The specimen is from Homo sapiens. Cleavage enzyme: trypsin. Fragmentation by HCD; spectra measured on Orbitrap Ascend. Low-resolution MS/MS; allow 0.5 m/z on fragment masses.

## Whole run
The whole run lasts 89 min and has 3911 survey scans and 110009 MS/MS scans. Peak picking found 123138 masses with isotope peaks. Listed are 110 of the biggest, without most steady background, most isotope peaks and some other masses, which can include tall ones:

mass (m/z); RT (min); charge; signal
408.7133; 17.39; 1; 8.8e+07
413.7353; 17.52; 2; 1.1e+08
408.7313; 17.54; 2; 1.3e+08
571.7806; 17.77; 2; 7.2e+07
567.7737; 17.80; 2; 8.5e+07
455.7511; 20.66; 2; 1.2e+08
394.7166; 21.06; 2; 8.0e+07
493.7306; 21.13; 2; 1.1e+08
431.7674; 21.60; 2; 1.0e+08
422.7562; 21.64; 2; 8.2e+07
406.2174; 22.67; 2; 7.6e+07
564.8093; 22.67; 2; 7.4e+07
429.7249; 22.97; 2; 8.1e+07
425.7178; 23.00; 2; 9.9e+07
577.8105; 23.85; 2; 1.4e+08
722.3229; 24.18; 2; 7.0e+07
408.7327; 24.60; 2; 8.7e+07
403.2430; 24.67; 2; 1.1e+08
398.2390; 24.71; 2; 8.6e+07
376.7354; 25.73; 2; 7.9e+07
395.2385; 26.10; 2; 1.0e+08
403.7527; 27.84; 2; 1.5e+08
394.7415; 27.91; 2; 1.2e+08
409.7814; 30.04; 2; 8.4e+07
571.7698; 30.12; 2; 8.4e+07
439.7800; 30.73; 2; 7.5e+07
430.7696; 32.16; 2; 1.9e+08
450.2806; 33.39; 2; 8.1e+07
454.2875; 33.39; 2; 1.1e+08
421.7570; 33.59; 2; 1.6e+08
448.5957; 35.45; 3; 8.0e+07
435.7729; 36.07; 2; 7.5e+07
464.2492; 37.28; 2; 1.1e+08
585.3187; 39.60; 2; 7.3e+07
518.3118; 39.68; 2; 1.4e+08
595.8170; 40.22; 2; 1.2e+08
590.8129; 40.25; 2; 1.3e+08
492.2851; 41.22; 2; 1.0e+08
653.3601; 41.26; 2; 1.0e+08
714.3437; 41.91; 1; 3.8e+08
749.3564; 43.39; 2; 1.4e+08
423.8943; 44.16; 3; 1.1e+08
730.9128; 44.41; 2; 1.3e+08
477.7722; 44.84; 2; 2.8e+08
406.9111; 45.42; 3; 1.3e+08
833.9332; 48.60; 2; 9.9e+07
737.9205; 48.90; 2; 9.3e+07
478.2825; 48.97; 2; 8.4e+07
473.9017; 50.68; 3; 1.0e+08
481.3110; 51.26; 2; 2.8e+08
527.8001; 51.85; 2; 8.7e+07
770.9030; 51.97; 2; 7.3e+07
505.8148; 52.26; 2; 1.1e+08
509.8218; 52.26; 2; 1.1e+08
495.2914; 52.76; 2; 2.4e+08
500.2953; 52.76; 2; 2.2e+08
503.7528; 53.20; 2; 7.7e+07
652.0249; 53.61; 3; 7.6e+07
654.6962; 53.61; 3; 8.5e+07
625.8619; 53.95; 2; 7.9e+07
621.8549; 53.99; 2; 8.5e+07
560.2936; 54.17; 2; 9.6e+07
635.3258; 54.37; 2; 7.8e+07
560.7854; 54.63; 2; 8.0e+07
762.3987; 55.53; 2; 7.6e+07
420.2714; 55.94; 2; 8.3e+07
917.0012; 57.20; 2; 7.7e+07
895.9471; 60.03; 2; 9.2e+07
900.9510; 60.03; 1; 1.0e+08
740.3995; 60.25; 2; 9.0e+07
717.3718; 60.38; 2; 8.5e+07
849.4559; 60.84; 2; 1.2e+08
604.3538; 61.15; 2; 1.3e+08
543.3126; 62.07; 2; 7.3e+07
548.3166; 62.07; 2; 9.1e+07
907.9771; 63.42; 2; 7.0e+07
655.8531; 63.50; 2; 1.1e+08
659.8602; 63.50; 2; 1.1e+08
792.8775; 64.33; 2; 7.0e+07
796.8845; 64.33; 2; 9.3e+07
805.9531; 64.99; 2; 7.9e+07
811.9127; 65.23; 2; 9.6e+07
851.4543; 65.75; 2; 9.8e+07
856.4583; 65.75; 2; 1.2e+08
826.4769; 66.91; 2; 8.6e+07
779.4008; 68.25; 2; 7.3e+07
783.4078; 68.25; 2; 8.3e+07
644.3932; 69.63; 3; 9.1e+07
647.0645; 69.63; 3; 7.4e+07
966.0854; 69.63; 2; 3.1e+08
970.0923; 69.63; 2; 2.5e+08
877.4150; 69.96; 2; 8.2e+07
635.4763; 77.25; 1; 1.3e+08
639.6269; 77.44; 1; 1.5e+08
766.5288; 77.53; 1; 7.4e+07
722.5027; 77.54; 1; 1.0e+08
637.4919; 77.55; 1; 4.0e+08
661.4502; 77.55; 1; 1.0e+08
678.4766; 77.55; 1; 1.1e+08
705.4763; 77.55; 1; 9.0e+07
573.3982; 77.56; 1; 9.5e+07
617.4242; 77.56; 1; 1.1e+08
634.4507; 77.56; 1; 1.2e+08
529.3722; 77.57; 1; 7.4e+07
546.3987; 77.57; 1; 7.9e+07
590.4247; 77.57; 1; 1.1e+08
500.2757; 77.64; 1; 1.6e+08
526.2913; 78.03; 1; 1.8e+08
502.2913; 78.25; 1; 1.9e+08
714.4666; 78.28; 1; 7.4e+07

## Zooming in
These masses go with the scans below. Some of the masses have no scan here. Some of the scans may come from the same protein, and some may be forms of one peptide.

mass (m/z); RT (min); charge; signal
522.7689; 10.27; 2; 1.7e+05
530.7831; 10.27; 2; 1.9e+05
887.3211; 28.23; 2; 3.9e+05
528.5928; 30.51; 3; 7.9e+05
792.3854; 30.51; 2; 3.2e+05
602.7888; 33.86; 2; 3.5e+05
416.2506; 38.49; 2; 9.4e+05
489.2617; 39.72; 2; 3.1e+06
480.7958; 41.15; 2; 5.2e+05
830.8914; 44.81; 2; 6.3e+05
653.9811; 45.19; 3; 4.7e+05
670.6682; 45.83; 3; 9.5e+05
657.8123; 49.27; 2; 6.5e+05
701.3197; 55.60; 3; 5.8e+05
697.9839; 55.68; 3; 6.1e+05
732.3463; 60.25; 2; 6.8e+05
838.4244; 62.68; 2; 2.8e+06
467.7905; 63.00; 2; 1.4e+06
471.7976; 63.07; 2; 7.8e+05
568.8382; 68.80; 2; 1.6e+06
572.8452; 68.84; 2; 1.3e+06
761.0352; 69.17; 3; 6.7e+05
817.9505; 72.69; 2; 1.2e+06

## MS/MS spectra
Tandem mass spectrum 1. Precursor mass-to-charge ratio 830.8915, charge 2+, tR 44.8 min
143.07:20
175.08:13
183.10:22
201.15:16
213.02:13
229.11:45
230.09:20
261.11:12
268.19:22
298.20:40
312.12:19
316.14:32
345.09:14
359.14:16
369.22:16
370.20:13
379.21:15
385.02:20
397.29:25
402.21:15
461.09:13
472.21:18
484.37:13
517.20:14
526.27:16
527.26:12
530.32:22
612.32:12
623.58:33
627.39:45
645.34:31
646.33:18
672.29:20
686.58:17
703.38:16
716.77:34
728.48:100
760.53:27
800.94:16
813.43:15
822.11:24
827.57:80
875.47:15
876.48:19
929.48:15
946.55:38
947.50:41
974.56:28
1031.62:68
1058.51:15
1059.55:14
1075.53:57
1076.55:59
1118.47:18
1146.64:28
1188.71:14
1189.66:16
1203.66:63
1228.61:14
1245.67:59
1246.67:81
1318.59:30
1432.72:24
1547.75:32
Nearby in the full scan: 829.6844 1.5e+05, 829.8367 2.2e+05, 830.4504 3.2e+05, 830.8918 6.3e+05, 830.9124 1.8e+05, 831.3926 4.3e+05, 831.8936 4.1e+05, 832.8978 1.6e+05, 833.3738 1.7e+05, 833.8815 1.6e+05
Sequence: IDNDGDGFVTTEELK(+8.01)
How sure: very strong
Other possibilities: none found
Source protein: Reticulocalbin-1 (RCN1, Q15293)
Explained peaks: a2 at 201.15, b2 at 229.11, y2 at 268.19, y3-H2O at 379.21, y3 at 397.29, y4 at 526.27, b6-H2O at 612.32, y5 at 627.39, y13 2+ at 716.77, y6 at 728.48, parent-H2O 2+ at 822.11, y7 at 827.57, y8 at 974.56, y9 at 1031.62, b11-NH3 at 1118.47, y10 at 1146.64, y11 at 1203.66, b12-H2O at 1246.67, y12 at 1318.59, y13 at 1432.72, y14 at 1547.75

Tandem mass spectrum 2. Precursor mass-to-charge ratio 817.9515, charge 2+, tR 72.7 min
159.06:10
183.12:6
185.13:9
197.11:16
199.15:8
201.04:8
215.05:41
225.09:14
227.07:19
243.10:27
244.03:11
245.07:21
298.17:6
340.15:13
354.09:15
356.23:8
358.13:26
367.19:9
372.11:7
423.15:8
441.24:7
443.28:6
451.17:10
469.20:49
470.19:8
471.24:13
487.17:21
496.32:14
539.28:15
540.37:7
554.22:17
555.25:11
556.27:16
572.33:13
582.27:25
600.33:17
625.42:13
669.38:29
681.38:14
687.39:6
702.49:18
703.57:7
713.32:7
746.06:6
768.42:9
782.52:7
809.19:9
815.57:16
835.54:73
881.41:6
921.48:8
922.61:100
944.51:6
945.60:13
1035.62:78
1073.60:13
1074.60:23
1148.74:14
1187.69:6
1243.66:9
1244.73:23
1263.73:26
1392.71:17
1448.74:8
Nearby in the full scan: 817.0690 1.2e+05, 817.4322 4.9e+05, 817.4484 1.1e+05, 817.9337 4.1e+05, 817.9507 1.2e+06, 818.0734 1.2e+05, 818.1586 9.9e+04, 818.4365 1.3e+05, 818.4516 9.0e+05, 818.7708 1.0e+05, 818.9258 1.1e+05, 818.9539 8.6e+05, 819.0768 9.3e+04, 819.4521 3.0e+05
Sequence: ELEDLLSPLEELVK(+8.01)
How sure: very strong
Other possibilities: none found
Source protein: Nuclear pore glycoprotein p62 (NUP62, P37198)
Explained peaks: a2 at 215.05, b2-H2O at 225.09, b2 at 243.10, b3-H2O at 354.09, y3 at 367.19, b3 at 372.11, b4-H2O at 469.20, b4-H2O isotope at 470.19, b4 at 487.17, y4 at 496.32, a5 at 572.33, b5-H2O at 582.27, b5 at 600.33, y5 at 625.42, b6 at 713.32, b7-H2O at 782.52, parent-H2O 2+ at 809.19, y7 at 835.54, y8 at 922.61, y9 at 1035.62, y10 at 1148.74, y11 at 1263.73, y12 at 1392.71

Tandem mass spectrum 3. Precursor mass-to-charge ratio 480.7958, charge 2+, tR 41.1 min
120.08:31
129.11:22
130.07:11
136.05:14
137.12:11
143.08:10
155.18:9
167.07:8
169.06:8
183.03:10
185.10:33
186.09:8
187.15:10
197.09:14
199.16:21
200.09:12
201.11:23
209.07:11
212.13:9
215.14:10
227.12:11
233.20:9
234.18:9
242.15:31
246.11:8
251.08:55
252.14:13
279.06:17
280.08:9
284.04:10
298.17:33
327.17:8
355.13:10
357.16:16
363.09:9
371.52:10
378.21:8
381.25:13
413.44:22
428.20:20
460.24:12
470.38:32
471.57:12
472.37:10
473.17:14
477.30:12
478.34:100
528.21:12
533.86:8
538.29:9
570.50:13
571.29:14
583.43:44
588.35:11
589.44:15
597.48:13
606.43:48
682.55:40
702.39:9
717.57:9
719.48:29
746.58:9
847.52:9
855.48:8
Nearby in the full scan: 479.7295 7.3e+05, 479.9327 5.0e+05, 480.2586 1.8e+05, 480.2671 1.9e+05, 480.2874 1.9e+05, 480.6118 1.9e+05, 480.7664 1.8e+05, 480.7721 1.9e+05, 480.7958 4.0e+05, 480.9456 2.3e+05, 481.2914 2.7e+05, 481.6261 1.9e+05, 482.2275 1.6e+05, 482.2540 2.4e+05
Sequence: AGLLQPPVR(+10.01)
How sure: very strong
Other possibilities: none found
Source protein: Cell division cycle and apoptosis regulator protein 1 (CCAR1, Q8IX12)
Explained peaks: b2 at 129.11, y1 at 185.10, b3 at 242.15, a4 at 327.17, y3 at 381.25, y4 at 478.34, y5 at 606.43, y6 at 719.48

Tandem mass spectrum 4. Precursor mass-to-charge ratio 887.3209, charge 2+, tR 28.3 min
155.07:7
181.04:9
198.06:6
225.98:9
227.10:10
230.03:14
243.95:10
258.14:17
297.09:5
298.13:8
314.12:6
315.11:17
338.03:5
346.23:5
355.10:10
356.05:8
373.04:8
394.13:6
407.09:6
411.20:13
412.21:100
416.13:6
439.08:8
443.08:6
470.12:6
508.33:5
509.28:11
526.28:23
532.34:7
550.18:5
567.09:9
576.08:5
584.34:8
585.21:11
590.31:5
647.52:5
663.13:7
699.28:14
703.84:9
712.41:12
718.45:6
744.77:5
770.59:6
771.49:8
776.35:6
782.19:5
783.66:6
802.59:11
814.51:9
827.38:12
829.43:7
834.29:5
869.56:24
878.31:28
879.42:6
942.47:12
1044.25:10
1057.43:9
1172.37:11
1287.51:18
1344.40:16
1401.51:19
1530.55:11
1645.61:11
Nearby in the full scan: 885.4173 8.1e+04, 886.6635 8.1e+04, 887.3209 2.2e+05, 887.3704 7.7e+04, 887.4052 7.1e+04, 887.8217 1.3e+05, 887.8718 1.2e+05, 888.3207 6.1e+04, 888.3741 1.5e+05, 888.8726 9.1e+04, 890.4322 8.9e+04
Sequence: QDENDDDDDWNPC(+57.02)K(+8.01)
How sure: very strong
Other possibilities: none found
Source protein: Importin subunit beta-1 (KPNB1, Q14974)
Explained peaks: y1 at 155.07, b2-H2O at 225.98, b2-NH3 at 227.10, y2-H2O at 297.09, y2-NH3 at 298.13, y2 at 315.11, b3-H2O at 355.10, b3 at 373.04, y3-H2O at 394.13, y3 at 412.21, b4-NH3 at 470.12, y4-H2O at 508.33, y4-NH3 at 509.28, y4 at 526.28, b5-H2O at 584.34, b5-NH3 at 585.21, b6-H2O at 699.28, y5 at 712.41, y13-H2O 2+ at 814.51, y6 at 827.38, parent-H2O 2+ at 878.31, y7 at 942.47, b9-H2O at 1044.25, y8 at 1057.43, y9 at 1172.37, y10 at 1287.51, b11-H2O at 1344.40, y11 at 1401.51, y12 at 1530.55, y13 at 1645.61

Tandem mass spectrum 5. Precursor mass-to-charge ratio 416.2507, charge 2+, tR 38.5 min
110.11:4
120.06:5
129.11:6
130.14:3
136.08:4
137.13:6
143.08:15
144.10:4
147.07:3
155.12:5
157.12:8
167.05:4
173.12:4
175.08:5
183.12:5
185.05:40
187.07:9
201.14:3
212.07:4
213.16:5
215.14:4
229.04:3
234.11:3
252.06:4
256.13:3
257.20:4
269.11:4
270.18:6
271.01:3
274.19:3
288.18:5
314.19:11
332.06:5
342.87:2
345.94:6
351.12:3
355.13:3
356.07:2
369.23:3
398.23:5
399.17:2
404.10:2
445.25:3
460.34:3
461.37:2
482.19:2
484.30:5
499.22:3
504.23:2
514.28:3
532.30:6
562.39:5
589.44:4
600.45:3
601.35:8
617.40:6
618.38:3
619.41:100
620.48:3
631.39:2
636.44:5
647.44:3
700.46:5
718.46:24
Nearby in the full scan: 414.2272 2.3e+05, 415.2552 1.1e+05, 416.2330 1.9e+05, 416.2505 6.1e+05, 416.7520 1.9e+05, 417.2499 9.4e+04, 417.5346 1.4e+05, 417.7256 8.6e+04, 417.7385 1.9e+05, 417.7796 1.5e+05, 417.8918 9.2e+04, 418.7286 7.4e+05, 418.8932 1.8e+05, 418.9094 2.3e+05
Sequence: IVSSIFR(+10.01)
How sure: very strong
Other possibilities: none found
Source protein: PSME3-interacting protein (PSME3IP1, Q9GZU8)
Explained peaks: immonium F at 120.06, y1 at 185.05, b2 at 213.16, y2-H2O at 314.19, y2 at 332.06, b4-H2O at 369.23, y3 at 445.25, y4-H2O at 514.28, y4 at 532.30, y5-H2O at 601.35, y5 at 619.41, y5 isotope at 620.48, b6 at 647.44, y6 at 718.46

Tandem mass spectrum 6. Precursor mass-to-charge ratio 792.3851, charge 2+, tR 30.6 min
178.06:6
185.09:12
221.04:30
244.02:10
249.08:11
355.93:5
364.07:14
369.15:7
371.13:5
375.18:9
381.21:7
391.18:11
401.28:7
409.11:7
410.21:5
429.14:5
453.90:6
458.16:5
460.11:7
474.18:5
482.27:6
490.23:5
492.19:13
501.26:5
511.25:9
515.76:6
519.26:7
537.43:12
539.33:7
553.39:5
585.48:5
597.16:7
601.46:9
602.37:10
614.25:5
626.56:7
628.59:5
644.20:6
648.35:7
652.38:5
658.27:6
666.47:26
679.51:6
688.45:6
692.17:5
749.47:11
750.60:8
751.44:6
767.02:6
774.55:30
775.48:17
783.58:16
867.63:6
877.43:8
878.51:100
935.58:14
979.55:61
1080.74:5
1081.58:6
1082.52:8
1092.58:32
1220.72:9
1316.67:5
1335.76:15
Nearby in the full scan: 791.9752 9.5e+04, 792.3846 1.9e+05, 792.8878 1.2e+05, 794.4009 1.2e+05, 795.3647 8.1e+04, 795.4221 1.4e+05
Sequence: TFDQLTPDESK(+8.01)ER(+10.01)
How sure: very strong
Other possibilities: none found
Source protein: Reticulocalbin-1 (RCN1, Q15293)
Explained peaks: y1 at 185.09, a2 at 221.04, b2 at 249.08, b3 at 364.07, y6 2+ at 391.18, b4-H2O at 474.18, b4 at 492.19, y4-H2O at 519.26, y4 at 537.43, y5-H2O at 648.35, y5 at 666.47, b6-H2O at 688.45, parent-H2O 2+ at 783.58, y7 at 878.51, y8 at 979.55, y9 at 1092.58, y10 at 1220.72, y11 at 1335.76

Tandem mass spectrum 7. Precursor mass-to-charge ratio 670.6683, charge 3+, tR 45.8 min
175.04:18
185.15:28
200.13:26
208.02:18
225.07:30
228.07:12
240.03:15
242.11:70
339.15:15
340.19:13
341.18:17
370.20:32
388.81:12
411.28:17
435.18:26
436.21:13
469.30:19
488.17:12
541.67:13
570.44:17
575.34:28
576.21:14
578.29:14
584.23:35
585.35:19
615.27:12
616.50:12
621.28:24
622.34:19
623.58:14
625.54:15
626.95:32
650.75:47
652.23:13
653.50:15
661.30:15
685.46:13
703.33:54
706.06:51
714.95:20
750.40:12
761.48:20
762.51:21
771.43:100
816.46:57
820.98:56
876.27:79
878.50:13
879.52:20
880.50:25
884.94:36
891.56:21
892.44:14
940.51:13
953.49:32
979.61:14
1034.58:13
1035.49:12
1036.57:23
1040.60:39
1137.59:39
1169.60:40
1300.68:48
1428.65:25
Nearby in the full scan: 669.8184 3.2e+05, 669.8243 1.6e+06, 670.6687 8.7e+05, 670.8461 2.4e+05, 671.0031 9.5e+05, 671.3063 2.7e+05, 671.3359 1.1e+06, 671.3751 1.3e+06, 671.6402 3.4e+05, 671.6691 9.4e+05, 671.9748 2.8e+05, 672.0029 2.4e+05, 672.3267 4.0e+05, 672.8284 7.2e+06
Sequence: LQQVLQMESHIQSTSDR(+10.01)
How sure: very strong
Other possibilities: none found
Source protein: Importin subunit beta-1 (KPNB1, Q14974)
Explained peaks: y1 at 185.15, b2-NH3 at 225.07, b2 at 242.11, b3 at 370.20, b4 at 469.30, y4 at 488.17, y5 at 575.34, y5 isotope at 576.21, y11 2+ at 650.75, y6 at 703.33, y12 2+ at 714.95, y13 2+ at 771.43, y7 at 816.46, y14 2+ at 820.98, y15 2+ at 884.94, y8 at 953.49, y9 at 1040.60, y10 at 1169.60, y11 at 1300.68, y12 at 1428.65

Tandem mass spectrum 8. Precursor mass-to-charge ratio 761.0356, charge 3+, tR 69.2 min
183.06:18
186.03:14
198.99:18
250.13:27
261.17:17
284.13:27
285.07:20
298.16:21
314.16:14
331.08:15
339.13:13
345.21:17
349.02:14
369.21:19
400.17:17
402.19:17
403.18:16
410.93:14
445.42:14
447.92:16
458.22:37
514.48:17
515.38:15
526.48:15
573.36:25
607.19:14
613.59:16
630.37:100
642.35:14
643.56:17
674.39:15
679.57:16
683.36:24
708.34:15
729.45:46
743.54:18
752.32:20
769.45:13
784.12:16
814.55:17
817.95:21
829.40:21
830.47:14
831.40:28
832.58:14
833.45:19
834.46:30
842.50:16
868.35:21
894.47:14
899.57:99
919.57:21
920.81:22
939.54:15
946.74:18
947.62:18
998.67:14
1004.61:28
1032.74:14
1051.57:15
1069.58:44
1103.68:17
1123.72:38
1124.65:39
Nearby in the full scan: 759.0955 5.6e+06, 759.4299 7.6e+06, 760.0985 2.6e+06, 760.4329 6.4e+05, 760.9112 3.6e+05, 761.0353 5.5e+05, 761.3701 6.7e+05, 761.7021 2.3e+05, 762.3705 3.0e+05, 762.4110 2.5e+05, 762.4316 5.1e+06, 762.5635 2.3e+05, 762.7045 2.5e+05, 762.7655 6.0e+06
Sequence: NYAEYQVC(+57.02)LAAVGLVGDLC(+57.02)R(+10.01)
How sure: very strong
Other possibilities: none found
Source protein: Importin subunit beta-1 (KPNB1, Q14974)
Explained peaks: a2 at 250.13, b2-NH3 at 261.17, y2 at 345.21, y3 at 458.22, y4 at 573.36, y5 at 630.37, b11 2+ at 642.35, y6 at 729.45, b6-NH3 at 752.32, b6 at 769.45, y7 at 842.50, y8 at 899.57, y9 at 998.67, y10 at 1069.58

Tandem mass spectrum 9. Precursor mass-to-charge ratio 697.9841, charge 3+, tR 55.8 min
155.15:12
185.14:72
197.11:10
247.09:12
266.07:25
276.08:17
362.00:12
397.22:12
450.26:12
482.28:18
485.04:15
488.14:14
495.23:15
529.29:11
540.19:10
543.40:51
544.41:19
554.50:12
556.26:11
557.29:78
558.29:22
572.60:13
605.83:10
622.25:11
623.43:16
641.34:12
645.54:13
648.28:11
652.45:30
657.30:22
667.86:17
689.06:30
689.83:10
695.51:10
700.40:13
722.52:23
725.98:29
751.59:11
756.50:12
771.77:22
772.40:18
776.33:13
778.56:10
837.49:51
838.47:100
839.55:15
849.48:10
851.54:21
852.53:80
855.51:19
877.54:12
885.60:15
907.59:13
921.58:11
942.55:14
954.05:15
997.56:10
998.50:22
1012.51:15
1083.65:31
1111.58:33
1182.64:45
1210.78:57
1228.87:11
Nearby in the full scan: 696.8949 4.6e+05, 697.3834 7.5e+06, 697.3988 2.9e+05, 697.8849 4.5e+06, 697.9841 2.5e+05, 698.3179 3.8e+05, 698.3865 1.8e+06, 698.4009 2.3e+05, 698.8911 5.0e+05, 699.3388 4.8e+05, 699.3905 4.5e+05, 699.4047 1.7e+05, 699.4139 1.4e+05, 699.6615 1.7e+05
Sequence: HFIMQVVC(+57.02)EATQC(+57.02)PDTR
How sure: very strong
Other possibilities: none found
Source protein: Importin subunit beta-1 (KPNB1, Q14974)
Explained peaks: y2 at 276.08, y4 at 488.14, b4 at 529.29, y5 at 648.28, b5 at 657.30, b6 at 756.50, y6 at 776.33, b7-H2O at 837.49, b7-NH3 at 838.47, b7-NH3 isotope at 839.55, b14 2+ at 851.54, b7 at 855.51, y7 at 877.54

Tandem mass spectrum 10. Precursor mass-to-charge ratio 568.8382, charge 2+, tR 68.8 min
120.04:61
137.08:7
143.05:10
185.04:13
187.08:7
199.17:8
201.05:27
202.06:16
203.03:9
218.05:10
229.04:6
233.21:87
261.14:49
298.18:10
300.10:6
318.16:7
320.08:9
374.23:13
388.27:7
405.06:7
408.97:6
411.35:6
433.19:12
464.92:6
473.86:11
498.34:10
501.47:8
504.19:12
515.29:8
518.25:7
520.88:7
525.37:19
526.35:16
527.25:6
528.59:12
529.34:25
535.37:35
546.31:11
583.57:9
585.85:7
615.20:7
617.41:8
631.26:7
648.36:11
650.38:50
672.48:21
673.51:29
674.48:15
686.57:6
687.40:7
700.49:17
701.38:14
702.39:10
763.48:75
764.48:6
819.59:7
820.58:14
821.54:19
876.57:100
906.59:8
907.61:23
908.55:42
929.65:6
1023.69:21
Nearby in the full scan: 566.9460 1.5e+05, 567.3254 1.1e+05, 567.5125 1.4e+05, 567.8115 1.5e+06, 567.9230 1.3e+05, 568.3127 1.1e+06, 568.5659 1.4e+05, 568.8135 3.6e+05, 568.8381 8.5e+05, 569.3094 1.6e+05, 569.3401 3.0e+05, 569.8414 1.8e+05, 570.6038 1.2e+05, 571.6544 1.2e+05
Sequence: LFLIDFGLAK
How sure: very strong
Other possibilities: none found
Source protein: Casein kinase I isoform alpha (CSNK1A1, P48729) (or a close relative)
Explained peaks: immonium F at 120.04, y2 at 218.05, a2 at 233.21, b2 at 261.14, b3 at 374.23, y4 at 388.27, y5-NH3 at 518.25, y5 at 535.37, y6 at 650.38, y7 at 763.48, y7 isotope at 764.48, y8 at 876.57, y9 at 1023.69

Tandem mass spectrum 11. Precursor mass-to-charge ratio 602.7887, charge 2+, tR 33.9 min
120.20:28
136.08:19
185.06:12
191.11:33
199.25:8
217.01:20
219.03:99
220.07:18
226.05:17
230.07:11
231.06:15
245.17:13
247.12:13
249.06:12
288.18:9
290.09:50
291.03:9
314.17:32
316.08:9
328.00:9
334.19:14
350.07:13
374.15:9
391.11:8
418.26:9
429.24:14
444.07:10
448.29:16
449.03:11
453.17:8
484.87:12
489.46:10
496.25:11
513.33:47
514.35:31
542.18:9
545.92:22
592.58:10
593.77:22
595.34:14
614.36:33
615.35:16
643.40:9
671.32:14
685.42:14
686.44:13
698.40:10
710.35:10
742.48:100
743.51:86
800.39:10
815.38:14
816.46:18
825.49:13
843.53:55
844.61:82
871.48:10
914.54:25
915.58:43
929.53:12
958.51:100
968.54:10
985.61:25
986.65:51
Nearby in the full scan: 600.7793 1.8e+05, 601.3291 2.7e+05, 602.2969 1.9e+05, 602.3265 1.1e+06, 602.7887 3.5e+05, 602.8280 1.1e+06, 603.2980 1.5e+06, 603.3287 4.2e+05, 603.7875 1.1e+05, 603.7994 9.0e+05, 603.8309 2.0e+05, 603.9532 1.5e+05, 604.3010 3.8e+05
Sequence: FVSEAELDER(+10.01)
How sure: very strong
Other possibilities: none found
Source protein: PSME3-interacting protein (PSME3IP1, Q9GZU8)
Explained peaks: y1 at 185.06, a2 at 219.03, b2 at 247.12, y2 at 314.17, b3-H2O at 316.08, b3 at 334.19, y3 at 429.24, y4 at 542.18, parent-H2O 2+ at 593.77, y5 at 671.32, y6 at 742.48, y7 at 871.48, y8 at 958.51

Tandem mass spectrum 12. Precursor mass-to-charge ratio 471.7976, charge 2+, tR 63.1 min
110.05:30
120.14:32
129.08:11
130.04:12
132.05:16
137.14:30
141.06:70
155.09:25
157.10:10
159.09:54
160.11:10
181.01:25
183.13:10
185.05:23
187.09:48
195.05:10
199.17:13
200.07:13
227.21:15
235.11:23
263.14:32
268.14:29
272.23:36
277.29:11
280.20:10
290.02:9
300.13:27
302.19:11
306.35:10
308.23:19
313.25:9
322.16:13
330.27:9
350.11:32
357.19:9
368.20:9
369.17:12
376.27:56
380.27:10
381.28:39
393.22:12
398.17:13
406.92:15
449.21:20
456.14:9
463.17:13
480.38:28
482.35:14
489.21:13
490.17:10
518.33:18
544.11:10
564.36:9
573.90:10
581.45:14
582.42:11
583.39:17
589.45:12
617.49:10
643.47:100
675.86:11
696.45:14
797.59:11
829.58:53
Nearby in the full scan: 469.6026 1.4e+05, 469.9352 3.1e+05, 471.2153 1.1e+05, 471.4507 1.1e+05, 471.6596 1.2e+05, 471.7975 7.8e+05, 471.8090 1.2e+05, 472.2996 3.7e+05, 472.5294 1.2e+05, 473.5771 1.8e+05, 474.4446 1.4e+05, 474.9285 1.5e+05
Sequence: LWYVLLK(+8.01)
How sure: very strong
Other possibilities: none found
Source protein: Large ribosomal subunit protein uL29m (MRPL47, Q9HD33)
Explained peaks: y1-H2O at 137.14, y1 at 155.09, immonium W at 159.09, y2 at 268.14, a2 at 272.23, b2 at 300.13, y5 2+ at 322.16, y3 at 381.28, y4 at 480.38, y5 at 643.47, y6 at 829.58

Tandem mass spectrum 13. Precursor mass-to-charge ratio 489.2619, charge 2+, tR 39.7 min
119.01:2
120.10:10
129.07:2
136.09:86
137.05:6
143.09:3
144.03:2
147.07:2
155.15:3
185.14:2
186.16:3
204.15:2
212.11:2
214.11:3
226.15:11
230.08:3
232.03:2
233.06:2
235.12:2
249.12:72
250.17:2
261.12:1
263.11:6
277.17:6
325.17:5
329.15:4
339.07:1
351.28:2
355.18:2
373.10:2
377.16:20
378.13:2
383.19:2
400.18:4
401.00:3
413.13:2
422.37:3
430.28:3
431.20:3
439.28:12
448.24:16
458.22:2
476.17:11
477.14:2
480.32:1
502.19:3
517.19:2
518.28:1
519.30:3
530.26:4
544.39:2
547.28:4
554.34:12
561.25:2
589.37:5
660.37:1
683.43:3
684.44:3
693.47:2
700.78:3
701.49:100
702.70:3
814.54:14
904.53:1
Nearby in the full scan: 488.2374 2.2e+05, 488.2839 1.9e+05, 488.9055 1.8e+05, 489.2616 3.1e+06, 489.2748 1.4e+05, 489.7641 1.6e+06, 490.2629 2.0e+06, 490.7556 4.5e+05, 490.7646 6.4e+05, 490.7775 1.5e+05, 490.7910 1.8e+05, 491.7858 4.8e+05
Sequence: YIFDNVAK(+8.01)
How sure: very strong
Other possibilities: none found
Source protein: Reticulocalbin-1 (RCN1, Q15293)
Explained peaks: immonium F at 120.10, y1 at 155.15, y2 at 226.15, a2 at 249.12, b2 at 277.17, y3 at 325.17, y4 at 439.28, y5 at 554.34, y6-H2O at 683.43, y6 at 701.49, y7 at 814.54

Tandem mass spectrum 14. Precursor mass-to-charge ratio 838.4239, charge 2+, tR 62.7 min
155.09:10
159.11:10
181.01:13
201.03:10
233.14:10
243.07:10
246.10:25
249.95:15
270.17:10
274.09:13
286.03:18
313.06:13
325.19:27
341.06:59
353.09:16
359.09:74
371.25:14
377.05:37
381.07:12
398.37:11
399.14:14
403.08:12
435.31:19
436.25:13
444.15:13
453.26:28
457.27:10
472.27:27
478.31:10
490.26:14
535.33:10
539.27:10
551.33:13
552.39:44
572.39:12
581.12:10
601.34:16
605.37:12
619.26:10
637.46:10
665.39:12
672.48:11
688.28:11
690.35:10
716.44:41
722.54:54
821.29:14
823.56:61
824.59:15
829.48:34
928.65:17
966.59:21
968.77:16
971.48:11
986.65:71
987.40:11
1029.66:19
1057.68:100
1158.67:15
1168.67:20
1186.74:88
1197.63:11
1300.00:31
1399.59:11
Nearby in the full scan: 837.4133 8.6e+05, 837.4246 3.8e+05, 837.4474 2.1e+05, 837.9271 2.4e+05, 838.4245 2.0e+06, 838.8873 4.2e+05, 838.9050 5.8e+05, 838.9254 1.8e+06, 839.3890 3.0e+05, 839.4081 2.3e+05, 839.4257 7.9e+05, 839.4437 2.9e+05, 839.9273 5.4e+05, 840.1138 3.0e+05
Sequence: ESC(+57.02)LEAYTGIVQGLK(+8.01)
How sure: very strong
Other possibilities: none found
Source protein: Importin subunit beta-1 (KPNB1, Q14974)
Explained peaks: y1 at 155.09, y3 at 325.19, b3-H2O at 359.09, b3 at 377.05, y4-H2O at 435.31, y4 at 453.26, b4-H2O at 472.27, b4 at 490.26, y5 at 552.39, b5-H2O at 601.34, b5 at 619.26, y6 at 665.39, b6 at 690.35, y7 at 722.54, y8 at 823.56, y8 isotope at 824.59, parent-H2O 2+ at 829.48, y9 at 986.65, y10 at 1057.68, y11-H2O at 1168.67, y11 at 1186.74, y12 at 1300.00

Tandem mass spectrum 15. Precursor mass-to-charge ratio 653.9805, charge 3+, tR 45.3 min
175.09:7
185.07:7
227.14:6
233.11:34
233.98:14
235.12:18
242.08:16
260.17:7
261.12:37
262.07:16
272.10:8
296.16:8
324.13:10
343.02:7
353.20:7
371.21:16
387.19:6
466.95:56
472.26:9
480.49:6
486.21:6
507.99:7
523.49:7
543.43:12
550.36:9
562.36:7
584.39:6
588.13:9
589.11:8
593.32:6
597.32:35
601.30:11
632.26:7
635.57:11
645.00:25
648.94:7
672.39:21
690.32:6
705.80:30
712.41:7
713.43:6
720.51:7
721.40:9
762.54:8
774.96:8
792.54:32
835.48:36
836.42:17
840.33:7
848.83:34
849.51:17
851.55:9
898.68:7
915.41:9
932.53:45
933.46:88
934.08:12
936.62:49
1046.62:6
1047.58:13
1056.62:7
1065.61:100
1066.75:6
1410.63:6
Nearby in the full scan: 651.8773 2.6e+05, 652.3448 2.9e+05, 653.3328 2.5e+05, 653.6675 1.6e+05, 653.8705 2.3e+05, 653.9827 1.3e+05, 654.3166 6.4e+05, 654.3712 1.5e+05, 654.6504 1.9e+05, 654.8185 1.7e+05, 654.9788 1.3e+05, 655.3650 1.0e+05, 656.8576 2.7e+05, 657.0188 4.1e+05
Sequence: no peptide assigned

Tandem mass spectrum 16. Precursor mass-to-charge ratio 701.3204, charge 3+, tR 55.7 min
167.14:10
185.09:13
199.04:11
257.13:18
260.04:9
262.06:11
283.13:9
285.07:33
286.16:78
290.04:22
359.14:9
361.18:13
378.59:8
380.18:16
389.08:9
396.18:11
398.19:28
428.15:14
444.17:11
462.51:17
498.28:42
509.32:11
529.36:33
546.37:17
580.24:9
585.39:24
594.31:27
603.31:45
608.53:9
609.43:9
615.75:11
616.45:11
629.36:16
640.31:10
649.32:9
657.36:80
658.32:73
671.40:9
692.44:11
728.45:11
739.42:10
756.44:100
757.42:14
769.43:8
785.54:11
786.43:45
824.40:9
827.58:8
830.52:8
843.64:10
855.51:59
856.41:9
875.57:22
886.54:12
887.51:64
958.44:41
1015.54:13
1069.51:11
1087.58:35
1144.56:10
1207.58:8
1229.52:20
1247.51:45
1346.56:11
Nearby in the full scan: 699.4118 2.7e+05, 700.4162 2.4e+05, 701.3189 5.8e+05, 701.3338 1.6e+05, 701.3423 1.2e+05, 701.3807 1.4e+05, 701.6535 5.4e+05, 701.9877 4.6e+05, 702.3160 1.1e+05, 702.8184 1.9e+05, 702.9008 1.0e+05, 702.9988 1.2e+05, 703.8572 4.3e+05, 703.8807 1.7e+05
Compared with scan 9, this peptide measures about 10.01 Da heavier. Recurring here: scan 9's b4, b5, b6 and b7. Shifted by that mass: scan 9's y2 to 286.16, y4 to 498.28, y5 to 658.32, y6 to 786.43, y7 to 887.51.
Sequence: HFIMQVVC(+57.02)EATQC(+57.02)PDTR(+10.01)
How sure: very strong
Other possibilities: none found
Source protein: Importin subunit beta-1 (KPNB1, Q14974)
Explained peaks: y1-H2O at 167.14, y1 at 185.09, a2 at 257.13, b2 at 285.07, y2 at 286.16, b3-H2O at 380.18, b3 at 398.19, y4 at 498.28, b4 at 529.36, b10 2+ at 608.53, a5 at 629.36, y5-H2O or b5-NH3 at 640.31, b5 at 657.36, y5 at 658.32, a6 at 728.45, b6-NH3 at 739.42, b6 at 756.44, b6 isotope at 757.42, y6 at 786.43, b7 at 855.51, b7 isotope at 856.41, y7 at 887.51, y8 at 958.44, b8 at 1015.54, y9-H2O at 1069.51, y9 at 1087.58, b9 at 1144.56, y10-H2O at 1229.52, y10 at 1247.51, y11 at 1346.56

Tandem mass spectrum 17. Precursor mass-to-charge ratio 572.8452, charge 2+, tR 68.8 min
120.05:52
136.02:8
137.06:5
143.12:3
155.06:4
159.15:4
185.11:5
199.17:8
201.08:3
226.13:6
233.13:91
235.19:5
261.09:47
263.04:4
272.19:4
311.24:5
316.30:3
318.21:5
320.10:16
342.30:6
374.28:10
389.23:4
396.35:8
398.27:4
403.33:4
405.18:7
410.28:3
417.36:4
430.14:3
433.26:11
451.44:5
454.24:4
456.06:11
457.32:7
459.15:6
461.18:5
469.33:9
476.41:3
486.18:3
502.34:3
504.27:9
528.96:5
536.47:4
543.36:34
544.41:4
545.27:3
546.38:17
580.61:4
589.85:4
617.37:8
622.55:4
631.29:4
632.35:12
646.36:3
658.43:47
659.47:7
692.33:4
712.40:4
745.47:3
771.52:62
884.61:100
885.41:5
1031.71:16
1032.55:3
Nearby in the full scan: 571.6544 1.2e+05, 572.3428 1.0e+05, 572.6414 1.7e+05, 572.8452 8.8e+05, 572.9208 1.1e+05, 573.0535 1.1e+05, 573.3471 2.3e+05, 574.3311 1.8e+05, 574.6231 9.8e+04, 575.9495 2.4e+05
Against scan 10, this peptide measures about 8.01 Da heavier. Shared peaks include scan 10's b2 and b3. Shifted by that mass: scan 10's y2 to 226.13, y4 to 396.35, y5 to 543.36, y6 to 658.43, y7 to 771.52.
Sequence: LFLIDFGLAK(+8.01)
How sure: very strong
Other possibilities: none found
Source protein: Casein kinase I isoform alpha (CSNK1A1, P48729) (or a close relative)
Explained peaks: immonium F at 120.05, y1 at 155.06, y2 at 226.13, a2 at 233.13, b2 at 261.09, y5 2+ at 272.19, b3 at 374.28, y4 at 396.35, b4-H2O at 469.33, y5 at 543.36, y5 isotope at 544.41, y6 at 658.43, y6 isotope at 659.47, y7 at 771.52, y8 at 884.61, y8 isotope at 885.41, y9 at 1031.71, y9 isotope at 1032.55

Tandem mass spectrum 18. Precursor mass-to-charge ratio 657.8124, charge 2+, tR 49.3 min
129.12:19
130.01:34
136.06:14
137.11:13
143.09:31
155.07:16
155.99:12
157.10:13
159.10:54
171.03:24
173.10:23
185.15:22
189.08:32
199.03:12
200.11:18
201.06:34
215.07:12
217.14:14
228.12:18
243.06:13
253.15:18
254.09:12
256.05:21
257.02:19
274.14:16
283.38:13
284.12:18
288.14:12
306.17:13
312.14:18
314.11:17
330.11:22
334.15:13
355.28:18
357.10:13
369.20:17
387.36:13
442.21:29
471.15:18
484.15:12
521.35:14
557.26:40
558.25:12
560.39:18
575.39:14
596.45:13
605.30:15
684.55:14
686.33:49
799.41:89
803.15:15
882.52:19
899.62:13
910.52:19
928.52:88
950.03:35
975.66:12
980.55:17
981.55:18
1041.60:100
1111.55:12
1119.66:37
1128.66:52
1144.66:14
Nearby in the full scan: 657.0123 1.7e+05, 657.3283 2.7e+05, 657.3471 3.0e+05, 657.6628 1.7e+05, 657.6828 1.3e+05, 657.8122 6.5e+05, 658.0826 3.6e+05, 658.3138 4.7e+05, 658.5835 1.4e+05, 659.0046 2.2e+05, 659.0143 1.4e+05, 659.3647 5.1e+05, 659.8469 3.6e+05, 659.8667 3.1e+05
Sequence: WSLELEDQER(+10.01)
How sure: very strong
Other possibilities: none found
Source protein: Nuclear pore glycoprotein p62 (NUP62, P37198)
Explained peaks: y1 at 185.15, b2-H2O at 256.05, b2 at 274.14, y2 at 314.11, b3-H2O at 369.20, b3 at 387.36, y3 at 442.21, y8 2+ at 521.35, y4 at 557.26, y4 isotope at 558.25, y5 at 686.33, y6 at 799.41, y7 at 928.52, y8 at 1041.60, y9-NH3 at 1111.55, y9 at 1128.66

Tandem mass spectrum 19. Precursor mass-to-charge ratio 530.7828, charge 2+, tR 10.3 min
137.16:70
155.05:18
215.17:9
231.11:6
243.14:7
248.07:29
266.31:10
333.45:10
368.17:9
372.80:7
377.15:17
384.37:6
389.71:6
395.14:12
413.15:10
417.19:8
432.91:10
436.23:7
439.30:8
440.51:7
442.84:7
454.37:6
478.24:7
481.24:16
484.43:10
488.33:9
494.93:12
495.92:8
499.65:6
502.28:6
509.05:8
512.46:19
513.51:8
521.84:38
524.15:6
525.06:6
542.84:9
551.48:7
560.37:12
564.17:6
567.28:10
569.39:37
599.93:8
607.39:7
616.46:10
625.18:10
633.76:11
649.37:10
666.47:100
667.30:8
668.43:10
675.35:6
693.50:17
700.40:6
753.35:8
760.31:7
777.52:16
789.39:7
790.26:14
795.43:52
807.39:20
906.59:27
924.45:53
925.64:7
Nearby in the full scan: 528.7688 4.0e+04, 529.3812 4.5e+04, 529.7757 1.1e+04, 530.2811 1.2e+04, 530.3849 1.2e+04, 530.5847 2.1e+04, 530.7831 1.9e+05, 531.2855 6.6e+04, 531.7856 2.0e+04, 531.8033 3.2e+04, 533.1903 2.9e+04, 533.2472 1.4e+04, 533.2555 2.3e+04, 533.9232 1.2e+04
Sequence: K(+8.01)EEPSNNVK(+8.01)
How sure: very strong
Other possibilities: none found
Source protein: Importin subunit beta-1 (KPNB1, Q14974)
Explained peaks: y1-H2O at 137.16, y1 at 155.05, b2-H2O at 248.07, b2 at 266.31, y3 at 368.17, b3-H2O at 377.15, b3 at 395.14, parent-H2O 2+ at 521.84, y5 at 569.39, y6-NH3 at 649.37, y6 at 666.47, y6 isotope at 667.30, b6-H2O at 675.35, b6 at 693.50, b7-H2O at 789.39, b7-NH3 at 790.26, y7 at 795.43, b7 at 807.39, b8 at 906.59, y8 at 924.45, y8 isotope at 925.64

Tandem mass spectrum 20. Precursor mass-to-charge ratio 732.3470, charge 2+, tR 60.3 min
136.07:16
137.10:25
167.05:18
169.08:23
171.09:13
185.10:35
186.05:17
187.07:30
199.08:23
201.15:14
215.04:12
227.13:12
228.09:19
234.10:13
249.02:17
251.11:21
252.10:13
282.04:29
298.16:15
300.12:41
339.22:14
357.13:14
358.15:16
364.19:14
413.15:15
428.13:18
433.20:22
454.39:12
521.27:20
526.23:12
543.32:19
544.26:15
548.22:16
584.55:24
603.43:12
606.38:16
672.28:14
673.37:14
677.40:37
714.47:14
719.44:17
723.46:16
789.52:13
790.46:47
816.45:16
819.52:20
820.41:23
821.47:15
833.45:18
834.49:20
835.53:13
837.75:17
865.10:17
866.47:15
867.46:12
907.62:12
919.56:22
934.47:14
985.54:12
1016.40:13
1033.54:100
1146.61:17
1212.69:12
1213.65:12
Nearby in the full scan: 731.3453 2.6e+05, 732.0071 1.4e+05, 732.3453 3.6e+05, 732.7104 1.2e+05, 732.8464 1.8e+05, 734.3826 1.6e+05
Sequence: DTTINEIEDTFR(+10.01)
How sure: very strong
Other possibilities: none found
Source protein: V-type proton ATPase subunit F (ATP6V1F, Q16864)
Explained peaks: y1 at 185.10, b2-H2O at 199.08, b3-H2O at 300.12, b4-H2O at 413.15, y3 at 433.20, y4 at 548.22, y5 at 677.40, parent-H2O 2+ at 723.46, y6 at 790.46, y7 at 919.56, y8 at 1033.54, y9 at 1146.61

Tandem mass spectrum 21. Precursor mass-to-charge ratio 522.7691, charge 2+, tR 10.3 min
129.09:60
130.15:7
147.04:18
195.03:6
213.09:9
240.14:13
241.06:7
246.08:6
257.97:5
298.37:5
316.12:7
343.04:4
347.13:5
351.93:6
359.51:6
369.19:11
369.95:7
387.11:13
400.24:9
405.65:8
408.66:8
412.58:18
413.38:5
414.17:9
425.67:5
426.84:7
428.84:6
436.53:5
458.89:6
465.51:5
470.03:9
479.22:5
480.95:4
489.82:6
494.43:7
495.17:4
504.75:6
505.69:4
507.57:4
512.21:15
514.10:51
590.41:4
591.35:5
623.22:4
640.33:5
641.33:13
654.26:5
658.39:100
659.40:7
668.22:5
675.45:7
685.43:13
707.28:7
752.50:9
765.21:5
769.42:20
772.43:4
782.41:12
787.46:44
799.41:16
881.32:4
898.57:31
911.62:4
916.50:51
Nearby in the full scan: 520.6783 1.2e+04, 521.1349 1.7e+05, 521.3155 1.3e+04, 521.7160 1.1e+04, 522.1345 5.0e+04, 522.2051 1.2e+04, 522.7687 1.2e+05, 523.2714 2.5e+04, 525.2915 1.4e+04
Sequence: KEEPSNNVK
How sure: very strong
Other possibilities: none found
Source protein: Importin subunit beta-1 (KPNB1, Q14974)
Explained peaks: y1-H2O at 129.09, y1 at 147.04, b2-H2O at 240.14, y2 at 246.08, b3-H2O at 369.19, b3 at 387.11, b7 2+ at 400.24, y8 2+ at 458.89, parent-H2O 2+ at 514.10, y6-H2O at 640.33, y6-NH3 at 641.33, y6 at 658.39, y6 isotope at 659.40, b6 at 685.43, y7-H2O at 769.42, b7-NH3 at 782.41, y7 at 787.46, b7 at 799.41, b8 at 898.57, y8 at 916.50

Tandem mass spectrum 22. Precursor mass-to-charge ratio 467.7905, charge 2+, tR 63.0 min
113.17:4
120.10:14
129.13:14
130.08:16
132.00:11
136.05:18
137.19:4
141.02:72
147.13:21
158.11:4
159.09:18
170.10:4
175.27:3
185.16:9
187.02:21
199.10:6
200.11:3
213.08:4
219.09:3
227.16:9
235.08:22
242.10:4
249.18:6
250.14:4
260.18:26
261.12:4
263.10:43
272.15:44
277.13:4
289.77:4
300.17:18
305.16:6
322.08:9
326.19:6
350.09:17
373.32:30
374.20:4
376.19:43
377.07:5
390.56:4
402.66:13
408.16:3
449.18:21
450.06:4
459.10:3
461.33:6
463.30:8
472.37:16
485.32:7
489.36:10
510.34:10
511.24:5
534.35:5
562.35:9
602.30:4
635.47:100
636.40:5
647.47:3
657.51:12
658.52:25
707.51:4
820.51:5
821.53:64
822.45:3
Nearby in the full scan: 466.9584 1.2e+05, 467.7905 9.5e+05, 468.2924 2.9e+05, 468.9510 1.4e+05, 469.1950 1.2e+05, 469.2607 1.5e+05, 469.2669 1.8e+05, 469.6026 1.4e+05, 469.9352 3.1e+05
Against scan 12, the neutral mass is about 8.01 Da lighter. The peaks in common include scan 12's b2. Shifted by that mass: that scan's y1 to 147.13, y2 to 260.18, y3 to 373.32, y4 to 472.37, y5 to 635.47.
Sequence: LWYVLLK
How sure: very strong
Other possibilities: none found
Source protein: Large ribosomal subunit protein uL29m (MRPL47, Q9HD33)
Explained peaks: y1-H2O at 129.13, y1-NH3 at 130.08, immonium Y at 136.05, y1 at 147.13, immonium W at 159.09, y2 at 260.18, a2 at 272.15, b2 at 300.17, y3 at 373.32, y3 isotope at 374.20, b3 at 463.30, y4 at 472.37, a4 at 534.35, b4 at 562.35, y5 at 635.47, y5 isotope at 636.40, y6 at 821.53, y6 isotope at 822.45

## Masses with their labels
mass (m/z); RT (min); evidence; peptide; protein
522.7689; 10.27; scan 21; KEEPSNNVK; KPNB1
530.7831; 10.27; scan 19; K(+8.01)EEPSNNVK(+8.01); KPNB1
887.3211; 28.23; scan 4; QDENDDDDDWNPC(+57.02)K(+8.01); KPNB1
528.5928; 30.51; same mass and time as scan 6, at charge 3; TFDQLTPDESK(+8.01)ER(+10.01); RCN1
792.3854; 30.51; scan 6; TFDQLTPDESK(+8.01)ER(+10.01); RCN1
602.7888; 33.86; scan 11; FVSEAELDER(+10.01); PSME3IP1
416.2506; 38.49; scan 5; IVSSIFR(+10.01); PSME3IP1
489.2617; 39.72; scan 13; YIFDNVAK(+8.01); RCN1
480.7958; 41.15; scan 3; AGLLQPPVR(+10.01); CCAR1
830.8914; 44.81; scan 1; IDNDGDGFVTTEELK(+8.01); RCN1
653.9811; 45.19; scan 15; not assigned; -
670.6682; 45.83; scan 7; LQQVLQMESHIQSTSDR(+10.01); KPNB1
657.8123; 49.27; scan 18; WSLELEDQER(+10.01); NUP62
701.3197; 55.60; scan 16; HFIMQVVC(+57.02)EATQC(+57.02)PDTR(+10.01); KPNB1
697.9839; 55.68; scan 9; HFIMQVVC(+57.02)EATQC(+57.02)PDTR; KPNB1
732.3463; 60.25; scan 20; DTTINEIEDTFR(+10.01); ATP6V1F
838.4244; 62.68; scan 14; ESC(+57.02)LEAYTGIVQGLK(+8.01); KPNB1
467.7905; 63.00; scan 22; LWYVLLK; MRPL47
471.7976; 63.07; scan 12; LWYVLLK(+8.01); MRPL47
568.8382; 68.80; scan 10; LFLIDFGLAK; CSNK1A1 (or a close relative)
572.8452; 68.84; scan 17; LFLIDFGLAK(+8.01); CSNK1A1 (or a close relative)
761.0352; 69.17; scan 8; NYAEYQVC(+57.02)LAAVGLVGDLC(+57.02)R(+10.01); KPNB1
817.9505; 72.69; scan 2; ELEDLLSPLEELVK(+8.01); NUP62

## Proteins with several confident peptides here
- Scans 1, 6 and 13: 3 peptides of Reticulocalbin-1 (RCN1, Q15293). These scans cover residues 71-83, 91-105 and 115-122 of its 331 residues.
- Scans 2 and 18: 2 peptides of Nuclear pore glycoprotein p62 (NUP62, P37198). These scans cover residues 340-349 and 402-415 of its 522 residues.
- Scans 4, 7, 8, 9, 14, 16, 19 and 21: 6 peptides of Importin subunit beta-1 (KPNB1, Q14974). These scans cover residues 183-191, 216-232, 333-346, 558-574, 660-679 and 763-777 of its 876 residues.
- Scans 5 and 11: 2 peptides of PSME3-interacting protein (PSME3IP1, Q9GZU8). These scans cover residues 15-24 and 240-246 of its 254 residues.